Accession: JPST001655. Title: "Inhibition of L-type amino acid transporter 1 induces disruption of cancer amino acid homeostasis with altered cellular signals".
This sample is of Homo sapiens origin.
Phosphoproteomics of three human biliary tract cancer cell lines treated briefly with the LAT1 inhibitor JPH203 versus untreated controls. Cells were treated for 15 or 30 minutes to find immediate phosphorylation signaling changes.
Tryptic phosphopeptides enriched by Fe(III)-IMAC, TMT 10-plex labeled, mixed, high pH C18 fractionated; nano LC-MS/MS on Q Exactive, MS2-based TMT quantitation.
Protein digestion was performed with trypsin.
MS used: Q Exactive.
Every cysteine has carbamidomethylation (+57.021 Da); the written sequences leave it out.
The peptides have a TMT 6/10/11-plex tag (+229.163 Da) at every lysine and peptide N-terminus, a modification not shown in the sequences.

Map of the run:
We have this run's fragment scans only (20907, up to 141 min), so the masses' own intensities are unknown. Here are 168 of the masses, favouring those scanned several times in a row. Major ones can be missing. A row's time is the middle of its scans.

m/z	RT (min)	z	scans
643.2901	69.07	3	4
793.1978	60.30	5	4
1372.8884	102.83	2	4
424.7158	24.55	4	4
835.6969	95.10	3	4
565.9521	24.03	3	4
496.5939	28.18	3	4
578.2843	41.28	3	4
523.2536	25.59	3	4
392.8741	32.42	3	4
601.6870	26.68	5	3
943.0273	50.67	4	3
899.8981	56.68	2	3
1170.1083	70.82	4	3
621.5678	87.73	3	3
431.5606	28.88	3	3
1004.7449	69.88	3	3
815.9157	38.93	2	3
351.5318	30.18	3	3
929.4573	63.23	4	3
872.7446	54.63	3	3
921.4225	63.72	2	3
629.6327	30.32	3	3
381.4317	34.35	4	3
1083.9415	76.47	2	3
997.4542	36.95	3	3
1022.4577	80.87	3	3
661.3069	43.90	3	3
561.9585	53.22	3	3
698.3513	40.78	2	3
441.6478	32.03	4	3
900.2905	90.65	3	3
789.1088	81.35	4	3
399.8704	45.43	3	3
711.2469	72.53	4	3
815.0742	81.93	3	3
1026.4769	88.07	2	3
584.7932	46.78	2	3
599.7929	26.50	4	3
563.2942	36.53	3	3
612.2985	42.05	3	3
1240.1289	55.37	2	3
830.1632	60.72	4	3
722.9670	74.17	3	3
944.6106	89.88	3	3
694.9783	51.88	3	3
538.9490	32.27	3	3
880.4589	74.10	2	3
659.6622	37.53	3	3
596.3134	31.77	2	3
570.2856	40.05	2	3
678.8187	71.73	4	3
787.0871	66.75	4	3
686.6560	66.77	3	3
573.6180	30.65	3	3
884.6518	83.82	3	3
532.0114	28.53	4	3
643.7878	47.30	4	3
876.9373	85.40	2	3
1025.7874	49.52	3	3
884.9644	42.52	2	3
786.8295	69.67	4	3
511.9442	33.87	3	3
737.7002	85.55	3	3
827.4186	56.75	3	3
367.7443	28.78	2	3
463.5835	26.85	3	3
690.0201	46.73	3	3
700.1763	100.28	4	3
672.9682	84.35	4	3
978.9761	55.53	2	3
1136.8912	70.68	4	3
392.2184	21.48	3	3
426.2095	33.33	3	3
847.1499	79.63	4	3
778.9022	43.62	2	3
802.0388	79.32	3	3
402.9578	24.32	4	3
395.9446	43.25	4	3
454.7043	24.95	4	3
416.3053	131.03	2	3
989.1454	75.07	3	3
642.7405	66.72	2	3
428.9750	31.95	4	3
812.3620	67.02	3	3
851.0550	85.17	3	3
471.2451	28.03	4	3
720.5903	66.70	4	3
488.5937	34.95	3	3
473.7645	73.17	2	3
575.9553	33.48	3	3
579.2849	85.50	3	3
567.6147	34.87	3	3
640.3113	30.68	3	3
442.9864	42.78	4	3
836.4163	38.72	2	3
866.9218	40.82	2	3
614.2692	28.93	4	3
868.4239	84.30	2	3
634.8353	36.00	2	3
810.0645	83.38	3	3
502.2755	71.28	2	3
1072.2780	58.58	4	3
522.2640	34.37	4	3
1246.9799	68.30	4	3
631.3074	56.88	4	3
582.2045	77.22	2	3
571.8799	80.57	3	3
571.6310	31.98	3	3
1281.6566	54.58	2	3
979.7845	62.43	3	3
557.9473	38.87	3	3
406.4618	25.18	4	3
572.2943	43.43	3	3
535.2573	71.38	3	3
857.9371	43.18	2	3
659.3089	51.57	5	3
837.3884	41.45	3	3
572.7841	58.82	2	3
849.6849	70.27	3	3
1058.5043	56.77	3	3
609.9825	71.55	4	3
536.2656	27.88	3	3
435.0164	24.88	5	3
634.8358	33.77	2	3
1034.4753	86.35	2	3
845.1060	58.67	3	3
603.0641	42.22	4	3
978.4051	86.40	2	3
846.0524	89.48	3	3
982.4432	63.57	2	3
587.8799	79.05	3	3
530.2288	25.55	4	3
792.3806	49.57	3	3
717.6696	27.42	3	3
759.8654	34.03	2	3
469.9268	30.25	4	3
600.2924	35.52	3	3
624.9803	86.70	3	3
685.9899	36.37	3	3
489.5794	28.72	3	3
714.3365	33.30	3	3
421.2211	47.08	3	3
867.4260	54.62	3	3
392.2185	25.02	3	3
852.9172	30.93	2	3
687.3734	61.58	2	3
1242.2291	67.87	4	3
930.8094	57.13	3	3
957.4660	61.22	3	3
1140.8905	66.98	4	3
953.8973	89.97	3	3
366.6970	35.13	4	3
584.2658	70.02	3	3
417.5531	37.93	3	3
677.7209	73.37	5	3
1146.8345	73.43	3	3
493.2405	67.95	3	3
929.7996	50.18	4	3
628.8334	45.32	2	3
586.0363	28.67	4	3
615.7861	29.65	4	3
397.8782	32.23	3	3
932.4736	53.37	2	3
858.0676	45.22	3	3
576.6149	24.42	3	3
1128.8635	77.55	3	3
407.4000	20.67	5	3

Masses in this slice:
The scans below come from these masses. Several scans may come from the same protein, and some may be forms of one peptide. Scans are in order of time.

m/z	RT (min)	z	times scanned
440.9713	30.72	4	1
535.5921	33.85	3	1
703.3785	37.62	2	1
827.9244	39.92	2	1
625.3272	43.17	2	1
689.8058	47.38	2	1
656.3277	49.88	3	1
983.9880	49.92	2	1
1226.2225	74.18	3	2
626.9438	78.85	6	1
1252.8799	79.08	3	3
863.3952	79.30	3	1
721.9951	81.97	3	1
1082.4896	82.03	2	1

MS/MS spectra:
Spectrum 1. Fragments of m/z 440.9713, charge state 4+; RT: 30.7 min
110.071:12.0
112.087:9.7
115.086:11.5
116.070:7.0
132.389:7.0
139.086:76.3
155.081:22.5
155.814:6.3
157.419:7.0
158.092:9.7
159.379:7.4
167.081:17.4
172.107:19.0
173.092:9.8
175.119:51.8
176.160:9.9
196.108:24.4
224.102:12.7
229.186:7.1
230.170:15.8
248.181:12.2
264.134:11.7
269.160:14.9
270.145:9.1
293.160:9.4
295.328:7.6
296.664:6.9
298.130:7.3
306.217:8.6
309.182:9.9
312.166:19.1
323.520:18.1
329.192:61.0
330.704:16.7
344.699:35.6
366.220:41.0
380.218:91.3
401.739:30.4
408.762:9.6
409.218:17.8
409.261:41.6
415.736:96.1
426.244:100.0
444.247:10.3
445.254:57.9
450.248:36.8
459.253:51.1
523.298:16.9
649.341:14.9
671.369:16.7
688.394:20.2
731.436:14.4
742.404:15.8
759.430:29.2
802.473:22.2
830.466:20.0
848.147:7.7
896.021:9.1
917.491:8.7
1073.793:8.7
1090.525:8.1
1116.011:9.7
Top hit: RGSSAAASPGS[+79.9663]PPPGR, 98%
Source protein: Serine/threonine-protein kinase 32C (STK32C, Q86UX6)
Explained peaks: 426.244 [y4]; 415.736 [b7^2+]; 380.218 [b6^2+]; 329.192 [y3]; 175.119 [y1]; 459.253 [b8^2+]; 450.248 [b8-18^2+]; 344.699 [b5^2+]; 759.430 [b6]; 155.081 [int. PG]; 802.473 [a7]; 688.394 [b5]; 830.466 [b7]; 312.166 [y3-17]; 409.218 [y4-17]; 523.298 [y5]; 671.369 [b5-17]; 742.404 [b6-17]; 230.170 [intact tag]; 649.341 [y7-98]; 731.436 [a6]; 309.182 [b4^2+]; 158.092 [y1-17]; 112.087 [imm. R-17]; 917.491 [b8]; 296.664 [y6-98^2+]

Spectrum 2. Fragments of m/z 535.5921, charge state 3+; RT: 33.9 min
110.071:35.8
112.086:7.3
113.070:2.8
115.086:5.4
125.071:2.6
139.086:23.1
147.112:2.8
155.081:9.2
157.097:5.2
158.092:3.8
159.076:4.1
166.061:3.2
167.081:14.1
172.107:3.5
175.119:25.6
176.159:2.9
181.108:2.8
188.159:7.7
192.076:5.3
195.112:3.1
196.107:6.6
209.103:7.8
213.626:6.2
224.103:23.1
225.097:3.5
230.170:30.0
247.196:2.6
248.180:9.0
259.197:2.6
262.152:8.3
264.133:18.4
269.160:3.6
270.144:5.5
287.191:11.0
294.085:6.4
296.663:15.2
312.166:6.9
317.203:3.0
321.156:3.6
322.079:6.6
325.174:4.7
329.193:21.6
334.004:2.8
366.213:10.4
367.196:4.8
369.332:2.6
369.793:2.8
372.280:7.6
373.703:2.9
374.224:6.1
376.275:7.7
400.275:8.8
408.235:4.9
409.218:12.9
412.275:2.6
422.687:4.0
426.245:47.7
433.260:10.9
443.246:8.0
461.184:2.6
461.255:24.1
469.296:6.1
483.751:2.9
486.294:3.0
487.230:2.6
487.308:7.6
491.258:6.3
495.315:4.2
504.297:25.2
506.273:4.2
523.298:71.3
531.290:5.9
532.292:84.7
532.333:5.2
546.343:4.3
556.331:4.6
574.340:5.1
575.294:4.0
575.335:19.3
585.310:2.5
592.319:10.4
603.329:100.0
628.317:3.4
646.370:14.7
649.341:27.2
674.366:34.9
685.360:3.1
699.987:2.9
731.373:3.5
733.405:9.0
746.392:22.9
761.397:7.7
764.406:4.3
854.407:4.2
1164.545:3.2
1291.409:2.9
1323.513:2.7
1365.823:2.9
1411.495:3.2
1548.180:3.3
Against scan 1, this peptide measures about 156.10 Da lighter. Recurring here: scan 1's y1, y3, y4 and y5. Shifted by that mass: scan 1's b5 to 532.292 (b4 here), b6 to 603.329 (b5 here), b7 to 674.366 (b6 here), b8 to 761.397 (b7 here).
Top hit: GSSAAASPGS[+79.9663]PPPGR, 99%
Source protein: Serine/threonine-protein kinase 32C (STK32C, Q86UX6)
Explained peaks: 603.329 [b5]; 532.292 [b4]; 523.298 [y5]; 426.245 [y4]; 674.366 [b6]; 230.170 [intact tag]; 649.341 [y7-98]; 175.119 [y1]; 504.297 [a4]; 461.255 [b3]; 746.392 [y8-98]; 329.193 [y3]; 575.335 [a5]; 296.663 [y6-98^2+]; 646.370 [a6]; 409.218 [y4-17]; 287.191 [b1]; 433.260 [a3]; 592.319 [y6-98]; 155.081 [int. PG]; 733.405 [a7]; 262.152 [y5^2+]; 443.246 [b3-18]; 761.397 [b7]; 112.086 [imm. R-17]; 312.166 [y3-17]; 322.079 [int. PGS[+79.9663]]; 213.626 [y4^2+]; 374.224 [b2]; 408.235 [y4-18]; 325.174 [y7-98^2+]; 506.273 [y5-17]; 159.076 [int. SA]; 422.687 [y8^2+]; 158.092 [y1-17]; 195.112 [int. PP]; 373.703 [y8-98^2+]; 259.197 [a1]

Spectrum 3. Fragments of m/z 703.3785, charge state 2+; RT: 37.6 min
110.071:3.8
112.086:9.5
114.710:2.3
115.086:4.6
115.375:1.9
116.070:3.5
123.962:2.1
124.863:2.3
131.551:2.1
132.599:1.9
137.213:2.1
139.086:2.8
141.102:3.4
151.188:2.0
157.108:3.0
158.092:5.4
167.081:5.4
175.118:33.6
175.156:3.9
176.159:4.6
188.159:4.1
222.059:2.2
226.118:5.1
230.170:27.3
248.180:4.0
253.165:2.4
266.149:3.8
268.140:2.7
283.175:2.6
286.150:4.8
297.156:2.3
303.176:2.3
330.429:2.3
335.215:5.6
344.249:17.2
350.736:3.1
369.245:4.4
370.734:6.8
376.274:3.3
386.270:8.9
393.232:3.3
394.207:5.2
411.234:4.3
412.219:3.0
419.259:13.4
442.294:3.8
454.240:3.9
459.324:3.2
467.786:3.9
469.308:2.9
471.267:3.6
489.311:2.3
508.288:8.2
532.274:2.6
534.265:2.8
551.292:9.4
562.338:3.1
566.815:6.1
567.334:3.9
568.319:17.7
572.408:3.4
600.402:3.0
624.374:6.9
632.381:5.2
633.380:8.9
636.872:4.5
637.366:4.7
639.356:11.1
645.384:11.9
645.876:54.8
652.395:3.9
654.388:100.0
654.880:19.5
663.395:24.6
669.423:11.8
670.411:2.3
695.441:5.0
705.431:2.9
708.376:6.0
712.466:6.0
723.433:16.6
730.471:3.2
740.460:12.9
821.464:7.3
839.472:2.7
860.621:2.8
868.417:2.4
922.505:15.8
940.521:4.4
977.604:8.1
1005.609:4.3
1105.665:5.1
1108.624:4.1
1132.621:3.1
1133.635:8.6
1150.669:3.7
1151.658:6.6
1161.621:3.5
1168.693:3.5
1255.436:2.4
Top hit: RTLS[+79.9663]APPAQR, 99%
Source protein: Prickle planar cell polarity protein 3 (PRICKLE3, O43900)
Explained peaks: 654.388 [prec-98^2+]; 175.118 [y1]; 230.170 [intact tag]; 568.319 [y5]; 922.505 [y9-98]; 419.259 [b6-98^2+]; 740.460 [b5-98]; 669.423 [b4-98]; 639.356 [y6]; 112.086 [imm. R-17]; 551.292 [y5-17]; 386.270 [b1]; 821.464 [y8-98]; 370.734 [b5-98^2+]; 708.376 [y7-98]; 158.092 [y1-17]; 394.207 [int. PPAQ]; 286.150 [y2-17]; 1005.609 [b8-98]; 411.234 [y8-98^2+]; 467.786 [b7-98^2+]; 454.240 [y4-17]; 567.334 [b9-98^2+]; 266.149 [int. APP]; 471.267 [y4]; 572.408 [a3]; 459.324 [a2]; 600.402 [b3]; 157.108 [y1-18]; 469.308 [b2-18]; 303.176 [y2]; 297.156 [int. PAQ]

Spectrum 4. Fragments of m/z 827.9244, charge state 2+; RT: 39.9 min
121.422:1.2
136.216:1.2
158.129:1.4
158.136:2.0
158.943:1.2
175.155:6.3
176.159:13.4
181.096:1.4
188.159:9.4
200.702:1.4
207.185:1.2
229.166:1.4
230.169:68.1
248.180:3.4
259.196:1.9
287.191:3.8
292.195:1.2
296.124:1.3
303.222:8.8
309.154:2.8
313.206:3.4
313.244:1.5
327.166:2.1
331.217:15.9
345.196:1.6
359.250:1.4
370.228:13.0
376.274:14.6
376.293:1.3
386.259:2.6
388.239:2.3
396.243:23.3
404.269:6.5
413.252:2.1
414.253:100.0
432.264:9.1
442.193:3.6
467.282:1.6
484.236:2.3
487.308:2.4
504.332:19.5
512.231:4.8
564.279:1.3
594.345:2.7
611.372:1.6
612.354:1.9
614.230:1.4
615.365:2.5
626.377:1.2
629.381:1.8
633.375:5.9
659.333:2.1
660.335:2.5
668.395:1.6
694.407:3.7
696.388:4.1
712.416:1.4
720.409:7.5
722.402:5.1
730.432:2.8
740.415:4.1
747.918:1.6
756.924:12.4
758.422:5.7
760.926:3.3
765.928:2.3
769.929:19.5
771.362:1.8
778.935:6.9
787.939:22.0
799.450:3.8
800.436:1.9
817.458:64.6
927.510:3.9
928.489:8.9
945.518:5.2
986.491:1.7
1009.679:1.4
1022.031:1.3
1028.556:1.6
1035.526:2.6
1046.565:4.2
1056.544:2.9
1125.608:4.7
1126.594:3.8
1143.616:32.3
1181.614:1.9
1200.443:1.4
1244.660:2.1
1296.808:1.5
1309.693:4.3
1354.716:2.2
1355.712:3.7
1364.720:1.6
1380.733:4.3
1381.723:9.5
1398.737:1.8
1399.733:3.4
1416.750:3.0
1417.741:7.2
Top hit: TT[+79.9663]PTQPSEQK, 95%
Source protein: SR-related and CTD-associated factor 4 (SCAF4, O95104)
Explained peaks: 414.253 [b2-98]; 230.169 [intact tag]; 817.458 [y5]; 1143.616 [y8]; 504.332 [y2]; 331.217 [b1]; 376.274 [y1]; 928.489 [y6-17]; 303.222 [a1]; 720.409 [y4]; 778.935 [prec-98^2+]; 633.375 [y3]; 945.518 [y6]; 512.231 [b2]; 1125.608 [y8-18]; 1046.565 [y7]; 740.415 [b5-98]; 927.510 [y6-18]; 799.450 [y5-18]; 1126.594 [y8-17]; 442.193 [int. QPSE]; 309.154 [int. PTQ-18]; 615.365 [y3-18]; 487.308 [y2-17]; 484.236 [a2]; 327.166 [int. PTQ]; 612.354 [b4-98]; 800.436 [y5-17]; 1028.556 [y7-18]; 359.250 [y1-17]

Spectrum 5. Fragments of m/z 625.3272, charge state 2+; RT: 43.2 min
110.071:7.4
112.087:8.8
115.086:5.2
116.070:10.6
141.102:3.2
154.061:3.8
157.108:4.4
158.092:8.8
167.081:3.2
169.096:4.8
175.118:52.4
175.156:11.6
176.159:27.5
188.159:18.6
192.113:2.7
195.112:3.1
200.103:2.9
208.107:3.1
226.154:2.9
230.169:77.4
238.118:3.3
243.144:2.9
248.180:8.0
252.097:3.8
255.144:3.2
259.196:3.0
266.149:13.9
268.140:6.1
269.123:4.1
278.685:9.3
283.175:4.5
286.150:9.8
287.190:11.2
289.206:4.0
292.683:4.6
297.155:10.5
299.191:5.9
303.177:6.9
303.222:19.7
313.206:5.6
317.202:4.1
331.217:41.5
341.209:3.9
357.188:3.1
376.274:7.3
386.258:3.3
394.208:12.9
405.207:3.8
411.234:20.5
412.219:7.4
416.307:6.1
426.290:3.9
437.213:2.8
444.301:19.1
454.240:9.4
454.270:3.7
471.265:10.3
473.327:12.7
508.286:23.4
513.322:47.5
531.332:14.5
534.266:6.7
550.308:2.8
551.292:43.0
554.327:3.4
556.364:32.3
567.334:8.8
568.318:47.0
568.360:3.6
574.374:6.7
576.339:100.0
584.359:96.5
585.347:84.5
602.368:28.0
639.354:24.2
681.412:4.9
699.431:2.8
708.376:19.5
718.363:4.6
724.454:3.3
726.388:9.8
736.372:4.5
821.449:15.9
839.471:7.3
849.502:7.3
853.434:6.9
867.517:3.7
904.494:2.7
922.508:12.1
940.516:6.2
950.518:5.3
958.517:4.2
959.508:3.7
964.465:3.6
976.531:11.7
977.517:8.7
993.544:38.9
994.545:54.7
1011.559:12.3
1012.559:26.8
Against scan 3, the neutral mass is about 156.10 Da lighter. Shared peaks include that scan's y1, y2, y4, y5 and y6. Moved by the same mass: scan 3's b3 to 444.301 (b2 here).
Top hit: TLS[+79.9663]APPAQR, 99%
Source protein: Prickle planar cell polarity protein 3 (PRICKLE3, O43900)
Explained peaks: 576.339 [prec-98^2+]; 584.359 [b4-98]; 230.169 [intact tag]; 175.118 [y1]; 513.322 [b3-98]; 568.318 [y5]; 551.292 [y5-17]; 331.217 [b1]; 639.354 [y6]; 411.234 [y8-98^2+]; 303.222 [a1]; 708.376 [y7-98]; 444.301 [b2]; 266.149 [int. APP]; 394.208 [int. PPAQ]; 297.155 [int. PAQ]; 471.265 [y4]; 286.150 [y2-17]; 454.240 [y4-17]; 112.087 [imm. R-17]; 158.092 [y1-17]; 849.502 [b7-98]; 303.177 [y2]; 416.307 [a2]; 681.412 [b5-98]; 169.096 [int. AP]; 157.108 [y1-18]; 426.290 [b2-18]; 141.102 [int. AP-28]; 357.188 [y3-17]; 195.112 [int. PP]; 200.103 [int. AQ]

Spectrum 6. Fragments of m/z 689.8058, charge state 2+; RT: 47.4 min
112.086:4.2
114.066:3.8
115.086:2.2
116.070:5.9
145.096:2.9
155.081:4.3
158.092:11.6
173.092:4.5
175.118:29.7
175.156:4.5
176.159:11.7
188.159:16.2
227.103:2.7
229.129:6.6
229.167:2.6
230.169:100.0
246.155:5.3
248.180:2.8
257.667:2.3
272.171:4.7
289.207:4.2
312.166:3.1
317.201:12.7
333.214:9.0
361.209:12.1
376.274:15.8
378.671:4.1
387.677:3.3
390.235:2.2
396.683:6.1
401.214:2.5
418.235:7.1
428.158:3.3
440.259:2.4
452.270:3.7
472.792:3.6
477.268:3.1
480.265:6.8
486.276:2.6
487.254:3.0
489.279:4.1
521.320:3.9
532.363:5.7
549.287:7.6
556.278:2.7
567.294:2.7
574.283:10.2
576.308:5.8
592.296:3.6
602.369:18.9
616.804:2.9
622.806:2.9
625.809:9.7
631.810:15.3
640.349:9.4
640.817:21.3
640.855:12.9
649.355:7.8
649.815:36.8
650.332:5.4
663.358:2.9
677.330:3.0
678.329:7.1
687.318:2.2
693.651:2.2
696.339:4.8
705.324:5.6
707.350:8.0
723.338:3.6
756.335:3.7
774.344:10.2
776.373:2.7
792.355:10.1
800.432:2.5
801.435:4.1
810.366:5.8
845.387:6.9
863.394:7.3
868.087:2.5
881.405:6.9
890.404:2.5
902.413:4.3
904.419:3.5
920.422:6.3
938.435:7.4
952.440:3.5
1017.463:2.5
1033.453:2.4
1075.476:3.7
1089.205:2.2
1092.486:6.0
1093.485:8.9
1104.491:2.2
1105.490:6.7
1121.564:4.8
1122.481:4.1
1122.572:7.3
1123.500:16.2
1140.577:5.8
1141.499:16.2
Top hit: MGSS[+79.9663]MSAATAR, 60%; else MGS[+79.9663]SMSAATAR, 30%; else MGSSMSAAT[+79.9663]AR, 5%
Too few site-determining ions to place the modification firmly.
Source protein: Serine/threonine-protein kinase 32C (STK32C, Q86UX6)
Explained peaks under the best match: 230.169 [intact tag]; 175.118 [y1]; 640.817 [prec-98^2+]; 361.209 [b1]; 158.092 [y1-17]; 574.283 [b4-98]; 792.355 [b6-98]; 333.214 [a1]; 707.350 [y7]; 863.394 [b7-98]; 418.235 [b2]; 229.129 [y2-17]; 920.422 [y10-98]; 576.308 [y6]; 705.324 [b5-98]; 246.155 [y2]; 112.086 [imm. R-17]; 489.279 [y5]; 477.268 [a3]; 487.254 [b3-18]; 776.373 [y8-98]; 401.214 [y4-17]; 390.235 [a2]

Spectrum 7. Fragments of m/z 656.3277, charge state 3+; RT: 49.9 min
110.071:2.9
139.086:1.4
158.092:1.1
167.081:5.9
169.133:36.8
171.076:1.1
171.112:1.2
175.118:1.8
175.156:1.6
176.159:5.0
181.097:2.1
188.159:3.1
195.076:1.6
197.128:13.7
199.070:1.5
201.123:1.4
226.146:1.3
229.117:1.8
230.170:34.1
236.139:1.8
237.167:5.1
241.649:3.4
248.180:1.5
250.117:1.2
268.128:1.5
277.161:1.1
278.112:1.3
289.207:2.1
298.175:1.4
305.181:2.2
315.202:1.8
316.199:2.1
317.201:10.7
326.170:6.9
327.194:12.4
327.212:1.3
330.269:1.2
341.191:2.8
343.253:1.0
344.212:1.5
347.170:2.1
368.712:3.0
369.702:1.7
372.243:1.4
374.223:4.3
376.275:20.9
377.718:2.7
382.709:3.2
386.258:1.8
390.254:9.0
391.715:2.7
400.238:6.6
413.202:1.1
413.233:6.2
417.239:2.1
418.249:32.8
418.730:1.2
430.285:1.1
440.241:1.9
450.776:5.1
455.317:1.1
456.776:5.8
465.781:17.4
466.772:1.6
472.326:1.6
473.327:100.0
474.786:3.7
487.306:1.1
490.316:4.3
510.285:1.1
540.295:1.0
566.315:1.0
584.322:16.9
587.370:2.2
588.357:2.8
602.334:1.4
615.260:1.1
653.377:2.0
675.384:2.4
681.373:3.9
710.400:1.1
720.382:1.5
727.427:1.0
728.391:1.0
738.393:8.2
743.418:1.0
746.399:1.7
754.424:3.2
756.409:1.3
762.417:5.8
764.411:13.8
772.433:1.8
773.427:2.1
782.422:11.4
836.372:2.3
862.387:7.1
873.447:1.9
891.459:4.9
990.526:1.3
Top hit: STPS[+79.9663]PTPVESSDPK, 80%; else STPSPT[+79.9663]PVESSDPK, 20%
Too few site-determining ions to place the modification firmly.
Source protein: Zinc finger protein 358 (ZNF358, Q9NW07)
Explained peaks under the best match: 473.327 [y2]; 169.133 [int. PV-28]; 230.170 [intact tag]; 418.249 [b2]; 376.275 [y1]; 584.322 [b4-98]; 197.128 [int. PV]; 782.422 [b6-98]; 317.201 [b1]; 390.254 [a2]; 862.387 [b6-18]; 326.170 [int. PVE]; 400.238 [b2-18]; 762.417 [y5]; 237.167 [y2^2+]; 891.459 [y6]; 681.373 [b5-98]; 588.357 [y3]; 675.384 [y4]; 289.207 [a1]; 873.447 [y6-18]; 229.117 [int. VE]; 201.123 [int. VE-28]; 298.175 [int. TPV]; 990.526 [y7]; 413.202 [int. PVES]; 455.317 [y2-18]; 615.260 [int. PVESSD]; 487.306 [a3]

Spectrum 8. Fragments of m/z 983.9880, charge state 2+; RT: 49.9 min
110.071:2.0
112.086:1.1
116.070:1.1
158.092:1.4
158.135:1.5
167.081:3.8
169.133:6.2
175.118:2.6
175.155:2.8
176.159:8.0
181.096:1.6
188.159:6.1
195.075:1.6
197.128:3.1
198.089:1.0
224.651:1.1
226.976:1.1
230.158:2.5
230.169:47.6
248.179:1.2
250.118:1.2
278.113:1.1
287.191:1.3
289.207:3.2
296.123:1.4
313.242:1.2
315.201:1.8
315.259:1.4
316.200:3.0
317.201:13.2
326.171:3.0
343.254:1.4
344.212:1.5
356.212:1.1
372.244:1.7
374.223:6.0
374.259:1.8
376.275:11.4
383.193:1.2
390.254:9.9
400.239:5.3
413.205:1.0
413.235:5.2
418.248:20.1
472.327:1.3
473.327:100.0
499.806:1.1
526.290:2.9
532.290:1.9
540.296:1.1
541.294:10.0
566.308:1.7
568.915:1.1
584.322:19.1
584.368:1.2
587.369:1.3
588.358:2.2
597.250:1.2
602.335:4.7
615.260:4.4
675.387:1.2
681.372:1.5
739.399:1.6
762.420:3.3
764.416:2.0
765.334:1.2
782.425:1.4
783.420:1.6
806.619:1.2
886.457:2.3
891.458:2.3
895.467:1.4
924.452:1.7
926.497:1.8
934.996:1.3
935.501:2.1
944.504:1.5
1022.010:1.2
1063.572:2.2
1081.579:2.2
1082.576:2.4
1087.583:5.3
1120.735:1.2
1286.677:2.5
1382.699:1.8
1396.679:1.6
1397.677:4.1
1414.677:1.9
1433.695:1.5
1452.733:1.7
Top hit: STPSPT[+79.9663]PVESSDPK, 95%; else STPS[+79.9663]PTPVESSDPK, 5%
Too few site-determining ions to place the modification firmly.
Source protein: Zinc finger protein 358 (ZNF358, Q9NW07)
Explained peaks under the best match: 473.327 [y2]; 230.169 [intact tag]; 418.248 [b2]; 584.322 [b4-18]; 317.201 [b1]; 376.275 [y1]; 390.254 [a2]; 169.133 [int. PV-28]; 400.239 [b2-18]; 1087.583 [y8]; 602.335 [b4]; 615.260 [int. PVESSD]; 762.420 [y5]; 289.207 [a1]; 197.128 [int. PV]; 326.171 [int. PVE]; 891.458 [y6]; 588.358 [y3]; 935.501 [prec-98^2+ M+1]; 1396.679 [b12-98]; 681.372 [b5-18]; 782.425 [b6-98]; 934.996 [prec-98^2+]; 675.387 [y4]; 383.193 [int. TPSP]; 413.205 [int. PVES]

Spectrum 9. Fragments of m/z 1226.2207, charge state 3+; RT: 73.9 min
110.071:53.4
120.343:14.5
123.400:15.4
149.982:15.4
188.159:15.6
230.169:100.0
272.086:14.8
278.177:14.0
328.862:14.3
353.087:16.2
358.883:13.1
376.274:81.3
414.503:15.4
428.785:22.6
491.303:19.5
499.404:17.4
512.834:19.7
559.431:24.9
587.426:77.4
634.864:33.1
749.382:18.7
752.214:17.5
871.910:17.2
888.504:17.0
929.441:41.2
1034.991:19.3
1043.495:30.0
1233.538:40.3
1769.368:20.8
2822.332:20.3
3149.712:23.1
Top hit: KPATPAEDDEDDDIDLFGS[+79.9663]DNEEEDK, 90%
Source protein: Elongation factor 1-delta (EEF1D, P29692)
Explained peaks: 230.169 [intact tag]; 376.274 [y1]; 587.426 [b1]; 929.441 [b13^2+]; 1233.538 [y9-98]; 634.864 [b8^2+]; 1043.495 [b15^2+]; 559.431 [a1]; 428.785 [b4^2+]; 512.834 [b6^2+]; 491.303 [y2]; 1034.991 [b15-17^2+]; 749.382 [y4]

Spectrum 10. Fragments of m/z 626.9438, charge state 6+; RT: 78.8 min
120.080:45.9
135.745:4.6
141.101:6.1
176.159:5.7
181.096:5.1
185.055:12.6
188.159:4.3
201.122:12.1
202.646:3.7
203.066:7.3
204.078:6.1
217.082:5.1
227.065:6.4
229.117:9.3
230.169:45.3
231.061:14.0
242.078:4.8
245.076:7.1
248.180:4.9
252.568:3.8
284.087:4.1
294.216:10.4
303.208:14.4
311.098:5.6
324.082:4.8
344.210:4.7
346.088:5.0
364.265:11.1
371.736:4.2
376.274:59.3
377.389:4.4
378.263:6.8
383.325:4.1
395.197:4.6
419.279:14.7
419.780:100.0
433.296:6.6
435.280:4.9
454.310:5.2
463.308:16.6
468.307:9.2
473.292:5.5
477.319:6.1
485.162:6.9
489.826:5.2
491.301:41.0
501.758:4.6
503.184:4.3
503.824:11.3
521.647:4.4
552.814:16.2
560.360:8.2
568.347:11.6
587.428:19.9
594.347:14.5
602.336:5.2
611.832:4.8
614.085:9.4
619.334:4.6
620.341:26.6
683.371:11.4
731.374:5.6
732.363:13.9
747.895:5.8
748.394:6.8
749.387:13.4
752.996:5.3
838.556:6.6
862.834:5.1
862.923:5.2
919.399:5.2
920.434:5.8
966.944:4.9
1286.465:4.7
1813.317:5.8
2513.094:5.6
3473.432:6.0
Compared with scan 9, this peptide measures about 79.98 Da heavier. Recurring here: that scan's b1, y1, y2 and y4. Moved by the same mass, divided by the ion's charge: scan 9's b6^2+ to 552.814.
Top hit: KPAT[+79.9663]PAEDDEDDDIDLFGS[+79.9663]DNEEEDK, 99%
Source protein: Elongation factor 1-delta (EEF1D, P29692)
Explained peaks: 419.780 [b4-98^2+]; 376.274 [y1]; 120.080 [imm. F]; 230.169 [intact tag]; 491.301 [y2]; 620.341 [y3]; 587.428 [b1]; 552.814 [b6^2+]; 231.061 [int. DD]; 732.363 [b9^2+]; 749.387 [y4]; 201.122 [int. DI-28]; 568.347 [b7-98^2+]; 683.371 [b9-98^2+]; 503.824 [b6-98^2+]; 294.216 [b1^2+]; 229.117 [int. DI]; 468.307 [b5-98^2+]; 203.066 [int. DD-28]; 245.076 [int. ED]; 378.263 [b3^2+]; 748.394 [b10-98^2+ M+1]; 838.556 [b4-98]; 227.065 [int. ED-18]; 747.895 [b10-98^2+]; 920.434 [b13-98^2+]; 731.374 [y4-18]; 473.292 [y2-18]; 602.336 [y3-18]; 862.923 [b12-98^2+]; 217.082 [int. ED-28]; 346.088 [int. DDD]

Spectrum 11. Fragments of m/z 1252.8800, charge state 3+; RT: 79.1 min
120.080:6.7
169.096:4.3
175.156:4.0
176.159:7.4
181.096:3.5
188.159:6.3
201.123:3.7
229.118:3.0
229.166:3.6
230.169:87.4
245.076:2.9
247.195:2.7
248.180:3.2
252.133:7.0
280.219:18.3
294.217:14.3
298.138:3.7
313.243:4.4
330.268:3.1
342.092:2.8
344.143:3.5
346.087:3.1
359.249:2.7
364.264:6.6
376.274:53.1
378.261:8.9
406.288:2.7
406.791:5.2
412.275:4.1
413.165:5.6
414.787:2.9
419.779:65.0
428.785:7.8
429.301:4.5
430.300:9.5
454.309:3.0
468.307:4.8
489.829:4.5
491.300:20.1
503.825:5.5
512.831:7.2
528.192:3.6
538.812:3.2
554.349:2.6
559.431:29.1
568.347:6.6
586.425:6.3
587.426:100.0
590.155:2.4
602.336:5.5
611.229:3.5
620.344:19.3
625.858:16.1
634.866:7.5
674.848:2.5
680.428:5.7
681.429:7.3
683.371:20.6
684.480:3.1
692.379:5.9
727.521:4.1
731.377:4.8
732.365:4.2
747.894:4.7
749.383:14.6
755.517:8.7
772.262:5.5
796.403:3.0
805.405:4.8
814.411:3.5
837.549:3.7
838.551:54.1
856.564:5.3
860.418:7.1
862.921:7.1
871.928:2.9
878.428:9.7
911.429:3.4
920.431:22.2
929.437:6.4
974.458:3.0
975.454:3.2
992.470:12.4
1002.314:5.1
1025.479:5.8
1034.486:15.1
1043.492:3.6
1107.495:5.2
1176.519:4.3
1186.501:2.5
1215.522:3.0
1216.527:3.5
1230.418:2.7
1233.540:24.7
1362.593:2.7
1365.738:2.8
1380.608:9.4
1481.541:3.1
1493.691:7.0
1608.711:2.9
The same neutral mass as scan 10, in a different charge state and at about the same time. The peaks in common include that scan's b1, b1^2+, b3^2+, b9^2+, y1, y2, y3 and y4.
Top hit: KPAT[+79.9663]PAEDDEDDDIDLFGS[+79.9663]DNEEEDK, 99%
Source protein: Elongation factor 1-delta (EEF1D, P29692)
Explained peaks: 587.426 [b1]; 230.169 [intact tag]; 419.779 [b4-98^2+]; 838.551 [b4-98]; 376.274 [y1]; 559.431 [a1]; 1233.540 [y9-98]; 920.431 [b13-98^2+]; 683.371 [b9-98^2+]; 491.300 [y2]; 620.344 [y3]; 625.858 [b8-98^2+]; 1034.486 [b15-98^2+]; 749.383 [y4]; 294.217 [b1^2+]; 992.470 [y6]; 878.428 [y5]; 1380.608 [y10-98]; 378.261 [b3^2+]; 755.517 [b3]; 860.418 [y5-18]; 862.921 [b12-98^2+]; 1493.691 [y11-98]; 120.080 [imm. F]; 568.347 [b7-98^2+]; 413.165 [int. PAED]; 602.336 [y3-18]; 503.825 [b6-98^2+]; 1107.495 [y7]; 468.307 [b5-98^2+]; 805.405 [b11-98^2+]; 731.377 [y4-18]; 747.894 [b10-98^2+]; 169.096 [int. PA]; 1176.519 [y8-98]; 732.365 [b9^2+]; 727.521 [a3]; 201.123 [int. DI-28]; 298.138 [int. PAE]; 528.192 [int. PAEDD]; 344.143 [int. DDI]; 975.454 [y6-18 M+1]; 684.480 [b2]; 346.087 [int. DDD]; 229.118 [int. DI]; 974.458 [y6-18]; 1608.711 [y12-98]; 245.076 [int. ED]; 1365.738 [b9-98]; 359.249 [y1-17]; 674.848 [b8^2+]

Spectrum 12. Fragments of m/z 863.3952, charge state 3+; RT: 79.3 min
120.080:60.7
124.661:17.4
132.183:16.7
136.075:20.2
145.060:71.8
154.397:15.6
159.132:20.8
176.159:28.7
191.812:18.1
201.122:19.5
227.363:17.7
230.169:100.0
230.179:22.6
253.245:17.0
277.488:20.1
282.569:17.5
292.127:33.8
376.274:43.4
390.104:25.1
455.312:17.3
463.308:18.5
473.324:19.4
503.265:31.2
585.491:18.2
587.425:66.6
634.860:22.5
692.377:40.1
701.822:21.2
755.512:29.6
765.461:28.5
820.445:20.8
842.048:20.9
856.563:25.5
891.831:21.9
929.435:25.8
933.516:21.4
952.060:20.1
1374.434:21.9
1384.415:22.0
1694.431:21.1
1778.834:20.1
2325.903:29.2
Compared with scan 9, the neutral mass is about 1088.48 Da lighter. The peaks in common include scan 9's b1, b8^2+ and b13^2+.
Top hit: KPATPAEDDEDDDIDLFGS[+79.9663], 90%
Source protein: Elongation factor 1-delta (EEF1D, P29692)
Explained peaks: 230.169 [intact tag]; 145.060 [y2-98]; 587.425 [b1]; 120.080 [imm. F]; 692.377 [b9^2+]; 292.127 [y3-98]; 755.512 [b3]; 929.435 [b13^2+]; 856.563 [b4]; 390.104 [y3]; 634.860 [b8^2+]

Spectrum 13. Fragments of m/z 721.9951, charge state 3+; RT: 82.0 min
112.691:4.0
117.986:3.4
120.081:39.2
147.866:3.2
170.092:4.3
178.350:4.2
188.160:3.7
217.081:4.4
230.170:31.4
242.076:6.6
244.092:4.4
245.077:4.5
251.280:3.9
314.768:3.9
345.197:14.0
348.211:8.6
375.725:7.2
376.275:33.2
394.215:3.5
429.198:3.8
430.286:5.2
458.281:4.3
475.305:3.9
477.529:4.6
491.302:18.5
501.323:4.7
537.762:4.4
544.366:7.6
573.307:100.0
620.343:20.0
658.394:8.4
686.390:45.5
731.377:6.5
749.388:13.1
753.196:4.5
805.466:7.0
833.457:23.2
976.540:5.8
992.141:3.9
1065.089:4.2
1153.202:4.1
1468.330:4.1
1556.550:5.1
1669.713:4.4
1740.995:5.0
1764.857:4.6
Compared with scan 9, this peptide measures about 1512.68 Da lighter. Shared peaks include scan 9's y1, y2 and y4.
Top hit: DIDLFGS[+79.9663]DNEEEDK, 99%
Source protein: Elongation factor 1-delta (EEF1D, P29692)
Explained peaks: 573.307 [b3]; 686.390 [b4]; 120.081 [imm. F]; 376.275 [y1]; 230.170 [intact tag]; 833.457 [b5]; 620.343 [y3]; 491.302 [y2]; 345.197 [b1]; 749.388 [y4]; 658.394 [a4]; 805.466 [a5]; 731.377 [y4-18]; 430.286 [a2]; 245.077 [int. ED]; 244.092 [int. NE]; 217.081 [int. ED-28]; 458.281 [b2]

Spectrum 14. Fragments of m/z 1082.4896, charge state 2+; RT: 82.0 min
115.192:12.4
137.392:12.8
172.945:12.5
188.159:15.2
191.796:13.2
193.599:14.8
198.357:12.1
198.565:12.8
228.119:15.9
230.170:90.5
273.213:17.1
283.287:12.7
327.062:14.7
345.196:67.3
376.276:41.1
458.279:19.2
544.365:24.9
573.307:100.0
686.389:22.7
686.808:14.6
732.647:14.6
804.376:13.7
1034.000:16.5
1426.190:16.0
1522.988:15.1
The same neutral mass as scan 13, in a different charge state and at about the same time. The peaks in common include that scan's b1, b2, b3, b4 and y1.
Top hit: DIDLFGS[+79.9663]DNEEEDK, 80%
Source protein: Elongation factor 1-delta (EEF1D, P29692), if the peptide is right
Explained peaks: 573.307 [b3]; 230.170 [intact tag]; 345.196 [b1]; 376.276 [y1]; 686.389 [b4]; 458.279 [b2]

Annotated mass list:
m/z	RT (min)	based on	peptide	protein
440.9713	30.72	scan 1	RGSSAAASPGS[+79.9663]PPPGR	STK32C
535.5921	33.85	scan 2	GSSAAASPGS[+79.9663]PPPGR	STK32C
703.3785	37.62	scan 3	RTLS[+79.9663]APPAQR	PRICKLE3
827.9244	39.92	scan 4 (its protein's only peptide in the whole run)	TT[+79.9663]PTQPSEQK	SCAF4 (rests on one peptide)
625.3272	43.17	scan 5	TLS[+79.9663]APPAQR	PRICKLE3
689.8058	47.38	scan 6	MGSS[+79.9663]MSAATAR (site uncertain)	STK32C
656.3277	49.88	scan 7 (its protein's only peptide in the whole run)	STPS[+79.9663]PTPVESSDPK (site uncertain)	ZNF358 (rests on one peptide)
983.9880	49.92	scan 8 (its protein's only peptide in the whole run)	STPSPT[+79.9663]PVESSDPK (site uncertain)	ZNF358 (rests on one peptide)
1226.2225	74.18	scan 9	KPATPAEDDEDDDIDLFGS[+79.9663]DNEEEDK	EEF1D
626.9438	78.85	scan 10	KPAT[+79.9663]PAEDDEDDDIDLFGS[+79.9663]DNEEEDK	EEF1D
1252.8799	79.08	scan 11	KPAT[+79.9663]PAEDDEDDDIDLFGS[+79.9663]DNEEEDK	EEF1D
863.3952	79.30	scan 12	KPATPAEDDEDDDIDLFGS[+79.9663]	EEF1D
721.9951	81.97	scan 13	DIDLFGS[+79.9663]DNEEEDK	EEF1D
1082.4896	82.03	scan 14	DIDLFGS[+79.9663]DNEEEDK (uncertain)	EEF1D, if the peptide is right

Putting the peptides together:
- Scans 1, 2 and 6: 3 peptides of Serine/threonine-protein kinase 32C (STK32C, Q86UX6). These scans cover residues 8-23 and 68-78 of its 486 residues.
- Scans 3 and 5: 2 peptides of Prickle planar cell polarity protein 3 (PRICKLE3, O43900). These scans cover residues 488-497 of its 615 residues.
- Scans 9, 10, 11, 12 and 13: 3 peptides of Elongation factor 1-delta (EEF1D, P29692). These scans cover residues 144-169 of its 281 residues. Scan 14 may belong here too.